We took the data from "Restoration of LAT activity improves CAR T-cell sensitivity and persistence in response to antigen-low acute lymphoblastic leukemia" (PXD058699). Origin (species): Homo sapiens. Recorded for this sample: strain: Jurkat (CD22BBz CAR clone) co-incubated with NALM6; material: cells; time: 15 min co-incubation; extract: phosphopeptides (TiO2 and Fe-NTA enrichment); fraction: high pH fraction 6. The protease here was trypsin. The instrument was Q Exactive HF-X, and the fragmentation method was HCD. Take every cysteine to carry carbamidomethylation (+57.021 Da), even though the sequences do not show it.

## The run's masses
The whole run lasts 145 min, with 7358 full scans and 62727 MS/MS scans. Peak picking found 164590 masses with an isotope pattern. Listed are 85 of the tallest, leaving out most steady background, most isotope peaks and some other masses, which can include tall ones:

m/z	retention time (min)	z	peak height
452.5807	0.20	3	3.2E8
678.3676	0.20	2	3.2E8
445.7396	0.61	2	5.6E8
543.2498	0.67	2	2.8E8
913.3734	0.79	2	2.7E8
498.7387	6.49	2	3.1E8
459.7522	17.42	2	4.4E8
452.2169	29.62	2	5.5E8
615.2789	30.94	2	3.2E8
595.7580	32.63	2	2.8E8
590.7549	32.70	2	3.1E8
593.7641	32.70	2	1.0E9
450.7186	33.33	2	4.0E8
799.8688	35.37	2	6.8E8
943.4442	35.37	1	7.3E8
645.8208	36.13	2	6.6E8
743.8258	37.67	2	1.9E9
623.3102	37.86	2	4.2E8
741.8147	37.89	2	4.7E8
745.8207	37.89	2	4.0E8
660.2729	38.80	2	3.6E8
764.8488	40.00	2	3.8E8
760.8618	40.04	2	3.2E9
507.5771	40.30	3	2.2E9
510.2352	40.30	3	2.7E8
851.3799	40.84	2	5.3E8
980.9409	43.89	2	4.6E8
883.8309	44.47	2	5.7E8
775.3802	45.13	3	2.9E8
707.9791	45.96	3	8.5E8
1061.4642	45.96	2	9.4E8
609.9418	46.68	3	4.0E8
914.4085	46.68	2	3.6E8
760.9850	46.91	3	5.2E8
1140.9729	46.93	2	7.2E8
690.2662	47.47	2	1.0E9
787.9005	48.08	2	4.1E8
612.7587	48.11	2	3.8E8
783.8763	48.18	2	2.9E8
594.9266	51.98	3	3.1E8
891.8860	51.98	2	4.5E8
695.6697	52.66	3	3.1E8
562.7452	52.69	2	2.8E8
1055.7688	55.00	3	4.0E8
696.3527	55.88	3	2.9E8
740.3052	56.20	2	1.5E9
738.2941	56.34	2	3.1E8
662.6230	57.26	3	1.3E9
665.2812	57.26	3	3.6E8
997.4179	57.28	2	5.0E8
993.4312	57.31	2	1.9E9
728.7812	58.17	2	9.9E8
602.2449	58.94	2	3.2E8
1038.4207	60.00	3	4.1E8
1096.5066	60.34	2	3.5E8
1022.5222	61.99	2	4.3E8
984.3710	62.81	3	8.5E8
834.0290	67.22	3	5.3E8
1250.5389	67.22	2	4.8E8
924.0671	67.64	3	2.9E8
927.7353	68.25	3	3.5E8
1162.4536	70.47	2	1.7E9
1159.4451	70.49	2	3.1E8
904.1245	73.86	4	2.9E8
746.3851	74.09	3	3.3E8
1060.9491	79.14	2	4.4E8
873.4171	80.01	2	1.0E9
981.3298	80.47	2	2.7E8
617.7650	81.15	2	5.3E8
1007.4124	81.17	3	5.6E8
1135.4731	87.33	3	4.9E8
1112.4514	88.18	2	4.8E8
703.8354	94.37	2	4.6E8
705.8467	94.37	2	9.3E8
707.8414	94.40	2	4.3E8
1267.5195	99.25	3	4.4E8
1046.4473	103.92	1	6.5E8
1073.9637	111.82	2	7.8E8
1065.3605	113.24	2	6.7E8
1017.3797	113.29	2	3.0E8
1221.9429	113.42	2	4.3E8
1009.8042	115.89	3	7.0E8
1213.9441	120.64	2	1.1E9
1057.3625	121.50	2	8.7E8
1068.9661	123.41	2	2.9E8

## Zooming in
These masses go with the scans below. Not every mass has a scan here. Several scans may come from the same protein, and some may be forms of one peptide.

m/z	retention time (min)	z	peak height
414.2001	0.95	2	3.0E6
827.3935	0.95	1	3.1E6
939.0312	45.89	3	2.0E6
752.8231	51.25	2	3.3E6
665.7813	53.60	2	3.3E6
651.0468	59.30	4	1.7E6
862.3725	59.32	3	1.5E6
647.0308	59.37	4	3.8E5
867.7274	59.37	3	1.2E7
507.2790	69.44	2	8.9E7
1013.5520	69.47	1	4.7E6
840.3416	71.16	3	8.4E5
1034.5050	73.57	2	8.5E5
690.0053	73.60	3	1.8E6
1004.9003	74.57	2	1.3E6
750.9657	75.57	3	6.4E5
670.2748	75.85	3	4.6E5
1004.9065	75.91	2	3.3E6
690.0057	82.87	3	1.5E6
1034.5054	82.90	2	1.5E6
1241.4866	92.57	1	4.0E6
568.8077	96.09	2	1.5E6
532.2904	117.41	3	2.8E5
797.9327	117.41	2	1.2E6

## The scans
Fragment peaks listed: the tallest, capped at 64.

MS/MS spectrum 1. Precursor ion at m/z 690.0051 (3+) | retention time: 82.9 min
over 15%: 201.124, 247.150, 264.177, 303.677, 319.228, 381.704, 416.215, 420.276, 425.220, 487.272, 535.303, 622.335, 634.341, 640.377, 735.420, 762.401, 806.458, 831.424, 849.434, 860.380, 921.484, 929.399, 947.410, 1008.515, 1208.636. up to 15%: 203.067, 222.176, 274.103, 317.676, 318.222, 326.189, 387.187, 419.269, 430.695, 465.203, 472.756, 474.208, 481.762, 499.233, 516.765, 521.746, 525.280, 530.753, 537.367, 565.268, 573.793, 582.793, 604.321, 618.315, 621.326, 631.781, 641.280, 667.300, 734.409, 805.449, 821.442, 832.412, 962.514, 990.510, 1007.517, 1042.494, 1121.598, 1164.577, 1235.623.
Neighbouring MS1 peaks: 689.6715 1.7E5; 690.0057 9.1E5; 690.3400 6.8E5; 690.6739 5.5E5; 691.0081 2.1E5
Candidates:
1. TR[Label:13C(6)]PGS[Phospho]FQSLSDALSDTPAK[Label:2H(4)] (high, 99%)
Assignments:
ion	m/z
y2	222.176
y3	319.228
y4	420.276
y5	535.303
y6	622.335
y7	735.420
y8	806.458
y9	921.484
y10	1008.515
y11	1121.598
y12	1208.636
b2	264.177
b7	860.380
b7^2+	430.695
b8	947.410
b8^2+	474.208
b9^2+	530.753
b11^2+	631.781
b12^2+	667.300
y6-H2O	604.321
y10-H2O	990.510
b2-NH3	247.150
b5-H3PO4	487.272
b6-H3PO4	634.341
b6-H3PO4^2+	317.676
b7-H3PO4	762.401
b7-H3PO4^2+	381.704
b8-H3PO4	849.434
b8-H2O	929.399
b8-H3PO4^2+	425.220
b8-H2O^2+	465.203
b9-H3PO4	962.514
b9-H3PO4^2+	481.762
b9-H2O^2+	521.746
b10-H3PO4^2+	525.280
b11-H3PO4	1164.577
b11-H3PO4^2+	582.793
b12-H3PO4	1235.623
b12-H3PO4^2+	618.315
internal-SL	201.124
internal-SD	203.067
internal-SDA	274.103
internal-LSDA	387.187
internal-QSLS	416.215

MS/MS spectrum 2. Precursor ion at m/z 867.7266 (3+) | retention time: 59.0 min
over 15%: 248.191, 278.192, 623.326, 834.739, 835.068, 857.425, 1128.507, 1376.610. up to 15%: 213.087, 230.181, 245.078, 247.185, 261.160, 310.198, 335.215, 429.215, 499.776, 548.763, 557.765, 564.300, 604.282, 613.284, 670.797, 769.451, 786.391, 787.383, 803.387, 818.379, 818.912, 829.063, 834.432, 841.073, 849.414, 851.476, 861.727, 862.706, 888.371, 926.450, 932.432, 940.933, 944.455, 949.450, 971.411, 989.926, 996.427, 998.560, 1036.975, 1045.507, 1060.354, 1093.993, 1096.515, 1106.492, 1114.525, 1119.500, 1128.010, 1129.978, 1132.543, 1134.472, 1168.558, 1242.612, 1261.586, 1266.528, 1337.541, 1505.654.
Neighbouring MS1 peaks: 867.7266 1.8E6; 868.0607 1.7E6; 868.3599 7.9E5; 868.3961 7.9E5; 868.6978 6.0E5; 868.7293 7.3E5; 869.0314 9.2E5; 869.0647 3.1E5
Candidates:
1. R[Label:13C(6)]FPTDYASTSEDEFGSNR[Label:13C(6)]NS[Phospho]PK[Label:2H(4)] (high, 98%)
Assignments:
ion	m/z
y2	248.191
y8	949.450
y9	1096.515
y9^2+	548.763
y10^2+	613.284
y11^2+	670.797
y17^2+	989.926
b2	310.198
b5	623.326
b6	786.391
b7	857.425
b7^2+	429.215
b8	944.455
b9	1045.507
b10	1132.543
b11	1261.586
b12	1376.610
b13	1505.654
b18^2+	1036.975
b19^2+	1093.993
y2-H2O	230.181
y6-H2O	787.383
y8-H3PO4	851.476
y8-NH3	932.432
y9-H3PO4^2+	499.776
y10-H3PO4^2+	564.300
y10-H2O^2+	604.282
y11-H3PO4	1242.612
y17-H3PO4^2+	940.933
b8-H2O	926.450
b10-H2O	1114.525
b10-H2O^2+	557.765
b20-H3PO4^2+	1128.507
prec-H3PO4^3+	835.068
prec-H2O^3+	861.727
internal-ED	245.078

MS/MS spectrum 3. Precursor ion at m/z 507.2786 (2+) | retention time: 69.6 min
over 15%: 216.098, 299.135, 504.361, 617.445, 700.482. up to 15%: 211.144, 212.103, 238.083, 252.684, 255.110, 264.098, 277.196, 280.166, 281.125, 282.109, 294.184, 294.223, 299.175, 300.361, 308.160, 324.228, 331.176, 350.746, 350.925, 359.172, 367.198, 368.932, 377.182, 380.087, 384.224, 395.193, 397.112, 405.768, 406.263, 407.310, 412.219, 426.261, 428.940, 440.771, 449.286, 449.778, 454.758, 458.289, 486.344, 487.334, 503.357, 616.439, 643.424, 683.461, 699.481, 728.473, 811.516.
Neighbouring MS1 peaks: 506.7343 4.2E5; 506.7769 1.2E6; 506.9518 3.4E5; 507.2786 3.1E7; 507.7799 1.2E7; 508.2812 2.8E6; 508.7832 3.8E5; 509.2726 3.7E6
Candidates:
1. SQT[Phospho]LPIIR[Label:13C(6)] (high, 99%)
Assignments:
ion	m/z
y2	294.223
y3	407.310
y4	504.361
y4^2+	252.684
y5	617.445
b2	216.098
b3	397.112
y2-NH3	277.196
y4-NH3	487.334
y6-H3PO4	700.482
y6-H3PO4^2+	350.746
y7-H2O^2+	454.758
b3-H3PO4	299.135
b3-NH3	380.087
b4-H3PO4	412.219
prec-H3PO4^2+	458.289
internal-LP	211.144
internal-LPI	324.228

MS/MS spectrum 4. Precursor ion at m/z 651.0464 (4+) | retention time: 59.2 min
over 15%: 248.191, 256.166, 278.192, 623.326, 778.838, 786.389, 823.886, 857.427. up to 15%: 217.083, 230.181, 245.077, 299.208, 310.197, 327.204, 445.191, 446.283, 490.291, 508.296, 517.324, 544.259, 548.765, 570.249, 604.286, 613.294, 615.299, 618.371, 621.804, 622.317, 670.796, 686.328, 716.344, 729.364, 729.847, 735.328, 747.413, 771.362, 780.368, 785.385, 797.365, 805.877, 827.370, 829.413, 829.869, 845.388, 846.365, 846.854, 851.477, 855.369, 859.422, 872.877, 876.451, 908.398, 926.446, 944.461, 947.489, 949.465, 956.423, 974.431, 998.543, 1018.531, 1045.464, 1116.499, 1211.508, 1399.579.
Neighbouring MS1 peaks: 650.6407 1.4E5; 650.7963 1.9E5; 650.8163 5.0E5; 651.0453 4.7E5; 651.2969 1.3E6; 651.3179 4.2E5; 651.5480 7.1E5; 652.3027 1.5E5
The same neutral mass as scan 2, in a different charge state and at about the same time. Recurring here: that scan's b5, b6, b7, b8, y2, y9^2+, y10^2+ and y11^2+.
Candidates:
1. R[Label:13C(6)]FPTDYASTSEDEFGSNR[Label:13C(6)]NS[Phospho]PK[Label:2H(4)] (fairly high, 90%)
2. R[Label:13C(6)]FPTDYASTSEDEFGS[Phospho]NR[Label:13C(6)]NSPK[Label:2H(4)] (very low, 10%)
Too few site-determining ions to place the modification firmly.
Assignments (best match):
ion	m/z
y2	248.191
y9^2+	548.765
y10^2+	613.294
y11^2+	670.796
y12^2+	735.328
y13^2+	778.838
y15^2+	872.877
y16^2+	908.398
b2	310.197
b4	508.296
b5	623.326
b6	786.389
b7	857.427
b8	944.461
b15^2+	855.369
y2-H2O	230.181
y8-H3PO4	851.477
y9-H3PO4	998.543
y10-H2O^2+	604.286
y11-H3PO4^2+	621.804
y12-H3PO4^2+	686.328
y13-H3PO4^2+	729.847
y14-H3PO4^2+	780.368
y15-H3PO4^2+	823.886
y21-NH3^2+	1211.508
b4-H2O	490.291
b8-H2O	926.446
b15-H2O^2+	846.365
b15-NH3^2+	846.854
internal-TD	217.083
internal-ED	245.077

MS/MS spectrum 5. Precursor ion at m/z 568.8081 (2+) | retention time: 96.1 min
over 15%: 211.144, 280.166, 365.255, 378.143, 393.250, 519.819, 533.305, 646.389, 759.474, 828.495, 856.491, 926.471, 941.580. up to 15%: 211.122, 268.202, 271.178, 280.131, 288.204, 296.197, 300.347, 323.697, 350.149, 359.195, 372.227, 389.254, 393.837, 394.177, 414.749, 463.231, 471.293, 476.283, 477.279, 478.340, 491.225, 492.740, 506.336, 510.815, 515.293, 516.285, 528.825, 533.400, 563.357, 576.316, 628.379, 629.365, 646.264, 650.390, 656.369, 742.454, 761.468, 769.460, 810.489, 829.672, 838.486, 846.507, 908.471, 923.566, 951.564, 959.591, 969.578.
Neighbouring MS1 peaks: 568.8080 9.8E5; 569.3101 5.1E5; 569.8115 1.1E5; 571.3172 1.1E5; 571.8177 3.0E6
Candidates:
1. PLS[Phospho]LIGSTLR (high, 99%)
Assignments:
ion	m/z
y2	288.204
y3	389.254
y4	476.283
y5	533.305
y6	646.389
y6^2+	323.697
y7	759.474
y8	926.471
b2	211.144
b3	378.143
b4	491.225
y2-NH3	271.178
y3-NH3	372.227
y5-H2O	515.293
y6-H2O	628.379
y6-NH3	629.365
y7-NH3	742.454
y8-H3PO4	828.495
y8-H3PO4^2+	414.749
y9-H3PO4	941.580
y9-H3PO4^2+	471.293
b3-H3PO4	280.166
b4-H3PO4	393.250
b5-H3PO4	506.336
b6-H3PO4	563.357
b7-H3PO4	650.390
a3	350.149
a4	463.231
prec-H3PO4^2+	519.819
internal-IGST	359.195
internal-LS[Phospho]L	394.177

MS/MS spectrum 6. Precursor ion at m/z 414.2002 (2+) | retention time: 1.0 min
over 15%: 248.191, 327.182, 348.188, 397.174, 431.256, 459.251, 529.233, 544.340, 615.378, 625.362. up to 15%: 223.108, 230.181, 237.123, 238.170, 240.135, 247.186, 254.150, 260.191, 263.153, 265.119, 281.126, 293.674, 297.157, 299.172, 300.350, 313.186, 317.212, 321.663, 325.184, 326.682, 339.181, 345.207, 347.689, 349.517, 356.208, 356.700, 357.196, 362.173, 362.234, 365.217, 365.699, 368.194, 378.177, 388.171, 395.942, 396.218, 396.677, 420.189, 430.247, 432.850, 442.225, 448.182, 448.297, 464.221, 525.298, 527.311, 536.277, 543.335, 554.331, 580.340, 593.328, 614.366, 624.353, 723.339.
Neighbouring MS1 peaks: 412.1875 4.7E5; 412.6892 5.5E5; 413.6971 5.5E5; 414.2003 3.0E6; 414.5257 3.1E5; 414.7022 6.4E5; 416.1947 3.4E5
Candidates:
1. NALS[Phospho]NPK[Label:2H(4)] (fairly high, 90%)
Assignments:
ion	m/z
y2	248.191
y3	362.234
y4	529.233
y4^2+	265.119
y5^2+	321.663
b3	299.172
y2-H2O	230.181
y3-NH3	345.207
y4-H3PO4	431.256
y5-H3PO4	544.340
y6-H3PO4	615.378
b4-H3PO4	368.194
prec-H3PO4^2+	365.217

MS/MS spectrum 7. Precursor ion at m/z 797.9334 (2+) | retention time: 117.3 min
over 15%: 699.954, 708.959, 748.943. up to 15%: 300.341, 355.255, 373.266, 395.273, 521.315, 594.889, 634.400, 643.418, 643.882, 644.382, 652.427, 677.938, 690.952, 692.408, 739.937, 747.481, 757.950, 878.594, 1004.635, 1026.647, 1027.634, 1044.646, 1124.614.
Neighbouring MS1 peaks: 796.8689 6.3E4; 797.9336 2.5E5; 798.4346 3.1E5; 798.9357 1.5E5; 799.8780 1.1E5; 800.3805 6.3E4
Candidates:
1. IPR[Label:13C(6)]PLS[Phospho]LIGS[Phospho]TLR[Label:13C(6)] (fairly high, 90%)
2. IPR[Label:13C(6)]PLS[Phospho]LIGST[Phospho]LR[Label:13C(6)] (very low, 5%)
Too few site-determining ions to place the modification firmly.
Assignments (best match):
ion	m/z
y3	395.273
b3	373.266
y5-H3PO4	521.315
y6-H3PO4	634.400
y7-H3PO4	747.481
y10-H3PO4	1124.614
y11-H3PO4^2+	643.882
y12-H3PO4^2+	692.408
b3-H2O	355.255
b6-H3PO4	652.427
b8-H3PO4	878.594
prec-H3PO4^2+	748.943
y11-H3PO4^2+ iso1	644.382

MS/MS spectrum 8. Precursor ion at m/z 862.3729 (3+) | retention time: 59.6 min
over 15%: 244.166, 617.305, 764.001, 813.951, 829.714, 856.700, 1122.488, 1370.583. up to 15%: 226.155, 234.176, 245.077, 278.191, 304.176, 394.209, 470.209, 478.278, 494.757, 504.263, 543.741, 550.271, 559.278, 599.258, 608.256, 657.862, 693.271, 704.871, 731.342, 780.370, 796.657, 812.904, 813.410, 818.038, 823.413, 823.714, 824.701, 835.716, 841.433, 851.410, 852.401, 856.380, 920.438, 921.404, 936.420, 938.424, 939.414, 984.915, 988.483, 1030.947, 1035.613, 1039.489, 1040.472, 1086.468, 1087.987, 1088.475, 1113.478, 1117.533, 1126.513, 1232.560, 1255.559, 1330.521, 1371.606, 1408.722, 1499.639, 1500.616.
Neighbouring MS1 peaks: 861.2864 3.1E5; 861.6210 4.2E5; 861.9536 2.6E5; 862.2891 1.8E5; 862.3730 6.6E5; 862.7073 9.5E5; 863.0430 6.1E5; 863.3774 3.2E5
Candidates:
1. RFPTDYASTSEDEFGSNRNS[Phospho]PK (high, 98%)
Assignments:
ion	m/z
y2	244.166
y8	939.414
y8^2+	470.209
y9	1086.468
y9^2+	543.741
y10^2+	608.256
y11	1330.521
y17^2+	984.915
b2	304.176
b5	617.305
b6	780.370
b7	851.410
b8	938.424
b9	1039.489
b10	1126.513
b11	1255.559
b12	1370.583
b13	1499.639
b18^2+	1030.947
b19^2+	1087.987
y2-H2O	226.155
y8-H3PO4	841.433
y9-H3PO4	988.483
y9-H3PO4^2+	494.757
y10-H3PO4	1117.533
y10-H3PO4^2+	559.278
y10-H2O^2+	599.258
y11-H3PO4	1232.560
b8-H2O	920.438
b8-NH3	921.404
b20-H3PO4^2+	1122.488
a7	823.413
prec-H3PO4^3+	829.714
prec-H2O^3+	856.380
prec-NH3^3+	856.700
internal-ED	245.077

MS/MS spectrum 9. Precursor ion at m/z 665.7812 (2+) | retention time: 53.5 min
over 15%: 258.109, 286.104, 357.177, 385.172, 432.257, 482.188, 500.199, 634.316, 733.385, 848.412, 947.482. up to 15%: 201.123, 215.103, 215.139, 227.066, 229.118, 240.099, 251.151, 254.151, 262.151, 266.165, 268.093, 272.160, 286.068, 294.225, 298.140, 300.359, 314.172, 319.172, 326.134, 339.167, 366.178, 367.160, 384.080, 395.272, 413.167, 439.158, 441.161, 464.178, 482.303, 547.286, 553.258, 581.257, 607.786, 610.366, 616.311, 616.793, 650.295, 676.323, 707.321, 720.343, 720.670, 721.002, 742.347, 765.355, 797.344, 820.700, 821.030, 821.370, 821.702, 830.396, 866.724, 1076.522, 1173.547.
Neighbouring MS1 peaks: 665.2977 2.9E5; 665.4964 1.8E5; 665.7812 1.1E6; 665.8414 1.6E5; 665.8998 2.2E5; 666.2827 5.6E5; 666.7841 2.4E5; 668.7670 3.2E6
Candidates:
1. SS[Phospho]EVDVSDLGSR (low, 50%)
2. S[Phospho]SEVDVSDLGSR (low, 45%)
Too few site-determining ions to place the modification firmly.
Assignments (best match):
ion	m/z
y2	262.151
y3	319.172
y4	432.257
y5	547.286
y6	634.316
y7	733.385
y8	848.412
y9	947.482
y10	1076.522
b3	384.080
y6-H2O	616.311
y8-H2O	830.396
b3-H3PO4	286.104
b4-H3PO4	385.172
b5-H3PO4	500.199
prec-H3PO4^2+	616.793
internal-EV-CO	201.123
internal-VD	215.103
internal-EV	229.118
internal-VDV	314.172

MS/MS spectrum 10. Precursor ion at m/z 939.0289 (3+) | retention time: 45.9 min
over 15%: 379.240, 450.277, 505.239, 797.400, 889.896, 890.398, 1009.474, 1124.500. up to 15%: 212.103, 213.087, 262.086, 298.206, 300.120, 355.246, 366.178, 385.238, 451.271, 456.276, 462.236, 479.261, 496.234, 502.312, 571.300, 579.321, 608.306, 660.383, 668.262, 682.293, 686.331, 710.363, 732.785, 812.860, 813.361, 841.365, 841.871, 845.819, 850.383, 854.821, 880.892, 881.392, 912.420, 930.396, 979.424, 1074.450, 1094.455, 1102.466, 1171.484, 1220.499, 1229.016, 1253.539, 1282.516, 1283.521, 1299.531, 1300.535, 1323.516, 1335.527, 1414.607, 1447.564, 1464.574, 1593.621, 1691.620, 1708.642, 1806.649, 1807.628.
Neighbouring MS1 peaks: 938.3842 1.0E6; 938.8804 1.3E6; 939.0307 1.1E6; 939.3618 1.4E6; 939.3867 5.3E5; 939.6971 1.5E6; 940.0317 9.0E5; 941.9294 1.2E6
Candidates:
1. TCEER[Label:13C(6)]PAEDGS[Phospho]DEEDPDSMEAPTR[Label:13C(6)] (high, 99%)
Assignments:
ion	m/z
y3	379.240
y4	450.277
y5	579.321
y6	710.363
y7	797.400
y8	912.420
y9	1009.474
y9^2+	505.239
y10	1124.500
y11	1253.539
b2	262.086
b5	682.293
b7	850.383
b8	979.424
b9	1094.455
y9-H2O^2+	496.234
b11-H3PO4	1220.499
b12-H3PO4	1335.527
b12-H3PO4^2+	668.262
b13-H3PO4	1464.574
b13-H3PO4^2+	732.785
b14-H3PO4	1593.621
b15-H3PO4	1708.642
b15-H3PO4^2+	854.821
internal-DP	213.087
internal-PDS	300.120

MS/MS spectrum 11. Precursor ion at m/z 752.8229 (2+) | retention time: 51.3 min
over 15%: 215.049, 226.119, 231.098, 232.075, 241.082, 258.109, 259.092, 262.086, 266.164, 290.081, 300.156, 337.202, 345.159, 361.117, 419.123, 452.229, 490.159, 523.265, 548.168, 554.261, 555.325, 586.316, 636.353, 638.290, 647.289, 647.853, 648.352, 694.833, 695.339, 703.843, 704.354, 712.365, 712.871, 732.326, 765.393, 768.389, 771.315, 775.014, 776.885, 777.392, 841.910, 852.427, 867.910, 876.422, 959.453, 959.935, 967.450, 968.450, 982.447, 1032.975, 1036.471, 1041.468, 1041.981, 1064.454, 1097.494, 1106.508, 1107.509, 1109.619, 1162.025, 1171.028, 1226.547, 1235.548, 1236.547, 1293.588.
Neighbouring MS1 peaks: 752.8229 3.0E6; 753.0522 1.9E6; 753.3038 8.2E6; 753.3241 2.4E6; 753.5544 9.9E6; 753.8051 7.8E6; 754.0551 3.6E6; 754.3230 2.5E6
Candidates:
1. LGEAS[Phospho]DSELADADK[Label:2H(4)] (high, 99%)
Assignments:
ion	m/z
y2	266.164
y3	337.202
y4	452.229
y5	523.265
y6	636.353
y7	765.393
y8	852.427
y9	967.450
b3	300.156
y10-H3PO4	1036.471
y11-H3PO4	1107.509
y11-H3PO4^2+	554.261
y12-H3PO4	1236.547
y13-H3PO4	1293.588
y13-H3PO4^2+	647.289
b8-H3PO4	771.315
internal-GEA	258.109

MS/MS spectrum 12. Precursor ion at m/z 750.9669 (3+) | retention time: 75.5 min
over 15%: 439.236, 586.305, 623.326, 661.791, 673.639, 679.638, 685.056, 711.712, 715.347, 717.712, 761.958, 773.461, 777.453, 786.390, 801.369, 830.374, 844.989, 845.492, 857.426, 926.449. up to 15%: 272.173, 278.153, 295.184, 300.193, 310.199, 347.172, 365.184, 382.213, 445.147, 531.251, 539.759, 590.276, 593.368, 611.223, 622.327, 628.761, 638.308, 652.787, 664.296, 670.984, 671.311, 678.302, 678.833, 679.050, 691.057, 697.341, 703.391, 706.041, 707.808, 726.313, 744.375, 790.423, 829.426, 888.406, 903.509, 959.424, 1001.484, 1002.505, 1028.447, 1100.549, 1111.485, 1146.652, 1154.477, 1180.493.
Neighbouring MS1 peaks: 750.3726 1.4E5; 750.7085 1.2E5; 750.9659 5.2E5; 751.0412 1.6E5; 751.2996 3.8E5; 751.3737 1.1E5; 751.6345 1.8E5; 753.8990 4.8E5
Relative to scan 4, the neutral mass is about 350.28 Da lighter. The peaks in common include scan 4's b2, b5, b6 and b7.
Candidates:
1. R[Label:13C(6)]FPTDYAS[Phospho]TS[Phospho]EDEFGSNR[Label:13C(6)] (medium, 70%)
2. R[Label:13C(6)]FPTDYAST[Phospho]S[Phospho]EDEFGSNR[Label:13C(6)] (very low, 15%)
3. R[Label:13C(6)]FPTDYAS[Phospho]T[Phospho]SEDEFGSNR[Label:13C(6)] (very low, 10%)
Too few site-determining ions to place the modification firmly.
Assignments (best match):
ion	m/z
y2	295.184
y3	382.213
y4	439.236
y5	586.305
y6	715.347
y7	830.374
y8	959.424
b2	310.199
b5	623.326
b6	786.390
b7	857.426
y2-NH3	278.153
y6-H2O	697.341
y9-H3PO4	1028.447
b8-H3PO4	926.449
a7	829.426

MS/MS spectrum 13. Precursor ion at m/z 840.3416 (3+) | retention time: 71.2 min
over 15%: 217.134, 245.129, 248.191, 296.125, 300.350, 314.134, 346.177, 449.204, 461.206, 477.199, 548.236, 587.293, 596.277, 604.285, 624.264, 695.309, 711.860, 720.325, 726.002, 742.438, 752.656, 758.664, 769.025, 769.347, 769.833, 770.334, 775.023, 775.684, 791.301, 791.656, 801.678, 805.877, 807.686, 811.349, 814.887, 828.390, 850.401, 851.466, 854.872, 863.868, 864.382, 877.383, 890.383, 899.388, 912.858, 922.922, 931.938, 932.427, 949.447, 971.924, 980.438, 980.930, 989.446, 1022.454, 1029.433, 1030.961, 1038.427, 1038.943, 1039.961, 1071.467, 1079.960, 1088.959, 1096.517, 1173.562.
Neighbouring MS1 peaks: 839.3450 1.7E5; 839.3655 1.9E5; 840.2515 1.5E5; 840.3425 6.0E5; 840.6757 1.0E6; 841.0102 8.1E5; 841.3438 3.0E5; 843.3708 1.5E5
Compared with scan 2, the neutral mass is about 82.15 Da lighter. Shared peaks include scan 2's y2, y8 and y9.
Candidates:
1. FPTDYASTS[Phospho]EDEFGSNR[Label:13C(6)]NS[Phospho]PK[Label:2H(4)] (medium, 70%)
2. FPTDYAS[Phospho]TSEDEFGSNR[Label:13C(6)]NS[Phospho]PK[Label:2H(4)] (very low, 5%)
3. FPTDYASTS[Phospho]EDEFGS[Phospho]NR[Label:13C(6)]NSPK[Label:2H(4)] (very low, 5%)
Too few site-determining ions to place the modification firmly.
Assignments (best match):
ion	m/z
y2	248.191
y8	949.447
y9	1096.517
y15^2+	912.858
b2	245.129
b3	346.177
b4	461.206
b5	624.264
b6	695.309
y8-H3PO4	851.466
y8-NH3	932.427
y10-H2O^2+	604.285
y13-H3PO4^2+	769.833
y15-H3PO4^2+	863.868
y16-H3PO4^2+	899.388
y17-H3PO4^2+	980.930
y18-H3PO4^2+	1038.427
y19-H3PO4^2+	1088.959
a2	217.134
a5	596.277
prec-H3PO4^3+	807.686
internal-PTD-H2O	296.125
internal-PTD	314.134
internal-PTDY	477.199
internal-PTDYA	548.236
y13-H3PO4^2+ iso1	770.334

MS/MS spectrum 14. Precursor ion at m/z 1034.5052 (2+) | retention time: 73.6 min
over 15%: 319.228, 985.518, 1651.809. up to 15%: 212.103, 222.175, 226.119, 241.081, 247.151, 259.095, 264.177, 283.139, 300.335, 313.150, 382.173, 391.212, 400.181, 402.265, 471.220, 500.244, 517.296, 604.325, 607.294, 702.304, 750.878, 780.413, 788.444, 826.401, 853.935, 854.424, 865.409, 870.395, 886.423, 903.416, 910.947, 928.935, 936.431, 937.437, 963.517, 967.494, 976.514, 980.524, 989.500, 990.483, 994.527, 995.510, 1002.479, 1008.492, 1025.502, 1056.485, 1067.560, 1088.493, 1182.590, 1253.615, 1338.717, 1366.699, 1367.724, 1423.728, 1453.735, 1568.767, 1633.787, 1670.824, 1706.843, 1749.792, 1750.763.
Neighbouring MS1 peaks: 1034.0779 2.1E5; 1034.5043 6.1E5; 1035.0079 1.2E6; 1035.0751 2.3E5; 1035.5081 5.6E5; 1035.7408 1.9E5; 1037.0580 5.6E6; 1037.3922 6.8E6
Same neutral mass as scan 1, at another charge, but 9 min earlier. A modification may sit on another residue here, which would move the fragments between the two sites. The peaks in common include scan 1's b2, y2 and y3.
Candidates:
1. TR[Label:13C(6)]PGSFQSLSDALSDT[Phospho]PAK[Label:2H(4)] (high, 99%)
Assignments:
ion	m/z
y2	222.175
y3	319.228
y4	500.244
y6	702.304
y8	886.423
y10	1088.493
b2	264.177
b7	780.413
b9	980.524
b10	1067.560
b11	1182.590
b12	1253.615
b13	1366.699
b14	1453.735
b15	1568.767
b16	1749.792
y4-H3PO4	402.265
y5-H3PO4	517.296
y6-H3PO4	604.325
y8-H3PO4	788.444
y17-H3PO4	1706.843
y17-H3PO4^2+	853.935
b2-NH3	247.151
b9-NH3	963.517
b16-H3PO4	1651.809
b16-H3PO4^2+	826.401
a13	1338.717
prec-H3PO4^2+	985.518
prec-H2O^2+	1025.502

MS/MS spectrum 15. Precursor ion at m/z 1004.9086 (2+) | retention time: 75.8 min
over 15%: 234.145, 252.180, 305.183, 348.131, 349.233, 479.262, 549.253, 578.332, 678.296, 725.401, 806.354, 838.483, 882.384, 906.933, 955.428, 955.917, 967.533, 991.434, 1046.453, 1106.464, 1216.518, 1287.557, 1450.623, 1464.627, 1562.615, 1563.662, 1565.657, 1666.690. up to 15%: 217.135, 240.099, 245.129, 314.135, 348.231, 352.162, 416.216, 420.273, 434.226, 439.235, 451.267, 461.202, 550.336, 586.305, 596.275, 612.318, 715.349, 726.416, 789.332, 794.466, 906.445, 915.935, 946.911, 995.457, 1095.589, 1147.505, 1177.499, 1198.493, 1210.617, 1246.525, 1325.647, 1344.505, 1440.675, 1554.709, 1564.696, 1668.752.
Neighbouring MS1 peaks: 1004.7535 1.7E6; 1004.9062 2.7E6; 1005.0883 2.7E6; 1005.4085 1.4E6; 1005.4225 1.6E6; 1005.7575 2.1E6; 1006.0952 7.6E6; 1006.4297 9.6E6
Candidates:
1. FPTDYAS[Phospho]TSEDEFGSNR[Label:13C(6)] (fairly high, 85%)
Assignments:
ion	m/z
y4	439.235
y5	586.305
y6	715.349
y9	1046.453
y10	1147.505
b2	245.129
b4	461.202
y11-H3PO4	1216.518
y12-H3PO4	1287.557
y13-H3PO4	1450.623
y14-H3PO4	1565.657
y15-H3PO4	1666.690
y16-H3PO4^2+	882.384
a2	217.135
prec-H3PO4^2+	955.917
internal-PTD	314.135

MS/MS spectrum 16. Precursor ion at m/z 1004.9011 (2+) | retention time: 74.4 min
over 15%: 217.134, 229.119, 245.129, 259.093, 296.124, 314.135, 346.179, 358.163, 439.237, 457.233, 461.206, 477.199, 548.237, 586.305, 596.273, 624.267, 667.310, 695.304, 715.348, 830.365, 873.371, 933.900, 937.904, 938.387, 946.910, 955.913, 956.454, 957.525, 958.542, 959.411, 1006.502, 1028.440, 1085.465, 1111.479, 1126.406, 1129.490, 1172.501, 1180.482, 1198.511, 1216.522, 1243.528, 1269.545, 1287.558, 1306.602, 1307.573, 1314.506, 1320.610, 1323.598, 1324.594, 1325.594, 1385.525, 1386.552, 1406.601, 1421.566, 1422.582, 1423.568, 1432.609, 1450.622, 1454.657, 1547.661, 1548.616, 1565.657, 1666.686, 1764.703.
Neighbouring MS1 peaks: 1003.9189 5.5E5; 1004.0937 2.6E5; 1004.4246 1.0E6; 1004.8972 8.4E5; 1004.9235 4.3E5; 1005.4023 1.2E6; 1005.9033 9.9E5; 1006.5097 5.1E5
Same precursor as scan 15. A modification may sit on another residue here, which would move the fragments between the two sites. Shared peaks include that scan's b2, b4, y4, y5 and y6.
Candidates:
1. FPTDYASTS[Phospho]EDEFGSNR[Label:13C(6)] (high, 99%)
Assignments:
ion	m/z
y4	439.237
y5	586.305
y6	715.348
y7	830.365
y8	959.411
y9	1126.406
y11	1314.506
y12	1385.525
y13	1548.616
y15	1764.703
b2	245.129
b3	346.179
b4	461.206
b5	624.267
b6	695.304
y9-H3PO4	1028.440
y10-H3PO4	1129.490
y11-H3PO4	1216.522
y12-H3PO4	1287.558
y13-H3PO4	1450.622
y14-H3PO4	1565.657
y15-H3PO4	1666.686
a2	217.134
a5	596.273
a6	667.310
prec-H3PO4^2+	955.913
internal-PTD-H2O	296.124
internal-PTD	314.135
internal-PTDY	477.199
internal-PTDYA	548.237

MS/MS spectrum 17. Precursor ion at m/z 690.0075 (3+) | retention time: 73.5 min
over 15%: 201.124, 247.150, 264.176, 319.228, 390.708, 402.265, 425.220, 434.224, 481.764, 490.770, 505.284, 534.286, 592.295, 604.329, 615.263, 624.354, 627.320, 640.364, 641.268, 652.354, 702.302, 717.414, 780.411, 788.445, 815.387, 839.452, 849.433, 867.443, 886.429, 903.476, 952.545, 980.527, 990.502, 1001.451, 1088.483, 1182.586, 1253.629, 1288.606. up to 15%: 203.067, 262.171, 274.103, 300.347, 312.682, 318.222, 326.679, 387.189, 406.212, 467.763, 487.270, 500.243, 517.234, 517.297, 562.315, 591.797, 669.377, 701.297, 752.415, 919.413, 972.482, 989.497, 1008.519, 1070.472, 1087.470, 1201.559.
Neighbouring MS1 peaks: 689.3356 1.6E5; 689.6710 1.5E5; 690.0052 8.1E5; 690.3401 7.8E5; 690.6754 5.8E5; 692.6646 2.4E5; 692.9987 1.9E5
The same neutral mass as scan 14, in a different charge state and at about the same time. The peaks in common include that scan's b9, b11, b12, y3, y4, y6, y8 and y10.
Candidates:
1. TR[Label:13C(6)]PGSFQSLSDALSDT[Phospho]PAK[Label:2H(4)] (high, 99%)
Assignments:
ion	m/z
y3	319.228
y4	500.243
y6	702.302
y7	815.387
y8	886.429
y9	1001.451
y10	1088.483
y11	1201.559
y12	1288.606
b2	264.176
b5	505.284
b6	652.354
b6^2+	326.679
b7	780.411
b7^2+	390.708
b8	867.443
b8^2+	434.224
b9	980.527
b9^2+	490.770
b10^2+	534.286
b11	1182.586
b11^2+	591.797
b12	1253.629
b12^2+	627.320
y4-H3PO4	402.265
y5-H3PO4	517.297
y6-H3PO4	604.329
y7-H3PO4	717.414
y8-H3PO4	788.445
y9-H3PO4	903.476
y10-H3PO4	990.502
y10-H2O	1070.472
b2-NH3	247.150
b5-H2O	487.270
b8-H2O	849.433
b8-H2O^2+	425.220
b9-H2O^2+	481.764
a6	624.354
a7	752.415
a8	839.452
internal-SL	201.124
internal-SD	203.067
internal-SDA	274.103
internal-LSDA	387.189
b11^2+ iso1	592.295

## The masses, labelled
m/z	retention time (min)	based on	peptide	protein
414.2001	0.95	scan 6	NALS[Phospho]NPK[Label:2H(4)]	DOCK10
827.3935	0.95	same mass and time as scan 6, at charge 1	NALS[Phospho]NPK[Label:2H(4)]	DOCK10
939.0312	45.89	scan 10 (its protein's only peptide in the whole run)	TCEER[Label:13C(6)]PAEDGS[Phospho]DEEDPDSMEAPTR[Label:13C(6)]	WDR55 (rests on one peptide)
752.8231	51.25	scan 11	LGEAS[Phospho]DSELADADK[Label:2H(4)]	CEP170
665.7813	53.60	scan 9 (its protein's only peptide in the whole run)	SS[Phospho]EVDVSDLGSR (site uncertain)	SIGIRR (rests on one peptide)
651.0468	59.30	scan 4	R[Label:13C(6)]FPTDYASTSEDEFGSNR[Label:13C(6)]NS[Phospho]PK[Label:2H(4)] (site uncertain)	CEP170
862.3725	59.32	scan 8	RFPTDYASTSEDEFGSNRNS[Phospho]PK	CEP170
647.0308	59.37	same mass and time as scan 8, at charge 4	RFPTDYASTSEDEFGSNRNS[Phospho]PK	CEP170
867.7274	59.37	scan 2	R[Label:13C(6)]FPTDYASTSEDEFGSNR[Label:13C(6)]NS[Phospho]PK[Label:2H(4)]	CEP170
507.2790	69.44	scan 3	SQT[Phospho]LPIIR[Label:13C(6)]	DOCK10
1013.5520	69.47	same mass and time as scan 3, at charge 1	SQT[Phospho]LPIIR[Label:13C(6)]	DOCK10
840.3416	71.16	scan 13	FPTDYASTS[Phospho]EDEFGSNR[Label:13C(6)]NS[Phospho]PK[Label:2H(4)] (site uncertain)	CEP170
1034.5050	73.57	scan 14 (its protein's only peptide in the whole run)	TR[Label:13C(6)]PGSFQSLSDALSDT[Phospho]PAK[Label:2H(4)]	VIPAS39 (rests on one peptide)
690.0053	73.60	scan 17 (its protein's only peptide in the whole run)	TR[Label:13C(6)]PGSFQSLSDALSDT[Phospho]PAK[Label:2H(4)]	VIPAS39 (rests on one peptide)
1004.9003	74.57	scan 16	FPTDYASTS[Phospho]EDEFGSNR[Label:13C(6)]	CEP170
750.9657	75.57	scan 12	R[Label:13C(6)]FPTDYAS[Phospho]TS[Phospho]EDEFGSNR[Label:13C(6)] (site uncertain)	CEP170
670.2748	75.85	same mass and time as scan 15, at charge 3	FPTDYAS[Phospho]TSEDEFGSNR[Label:13C(6)]	CEP170
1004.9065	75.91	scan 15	FPTDYAS[Phospho]TSEDEFGSNR[Label:13C(6)]	CEP170
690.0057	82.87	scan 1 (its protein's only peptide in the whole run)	TR[Label:13C(6)]PGS[Phospho]FQSLSDALSDTPAK[Label:2H(4)]	VIPAS39 (rests on one peptide)
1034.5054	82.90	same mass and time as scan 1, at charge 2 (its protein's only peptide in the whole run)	TR[Label:13C(6)]PGS[Phospho]FQSLSDALSDTPAK[Label:2H(4)]	VIPAS39 (rests on one peptide)
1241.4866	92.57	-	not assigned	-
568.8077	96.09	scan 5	PLS[Phospho]LIGSTLR	DOCK10
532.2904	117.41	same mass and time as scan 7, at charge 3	IPR[Label:13C(6)]PLS[Phospho]LIGS[Phospho]TLR[Label:13C(6)] (site uncertain)	DOCK10
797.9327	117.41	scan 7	IPR[Label:13C(6)]PLS[Phospho]LIGS[Phospho]TLR[Label:13C(6)] (site uncertain)	DOCK10

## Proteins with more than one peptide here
- Scans 2, 4, 8, 11, 12, 13, 15 and 16: 5 peptides of Centrosomal protein of 170 kDa (CEP170, Q5SW79). These scans cover residues 1108-1121 and 1232-1253 of its 1584 residues.
- Scans 3, 5, 6 and 7: 4 peptides of Dedicator of cytokinesis protein 10 (DOCK10, Q96BY6). These scans cover residues 1313-1325, 1438-1445 and 1448-1454 of its 2186 residues.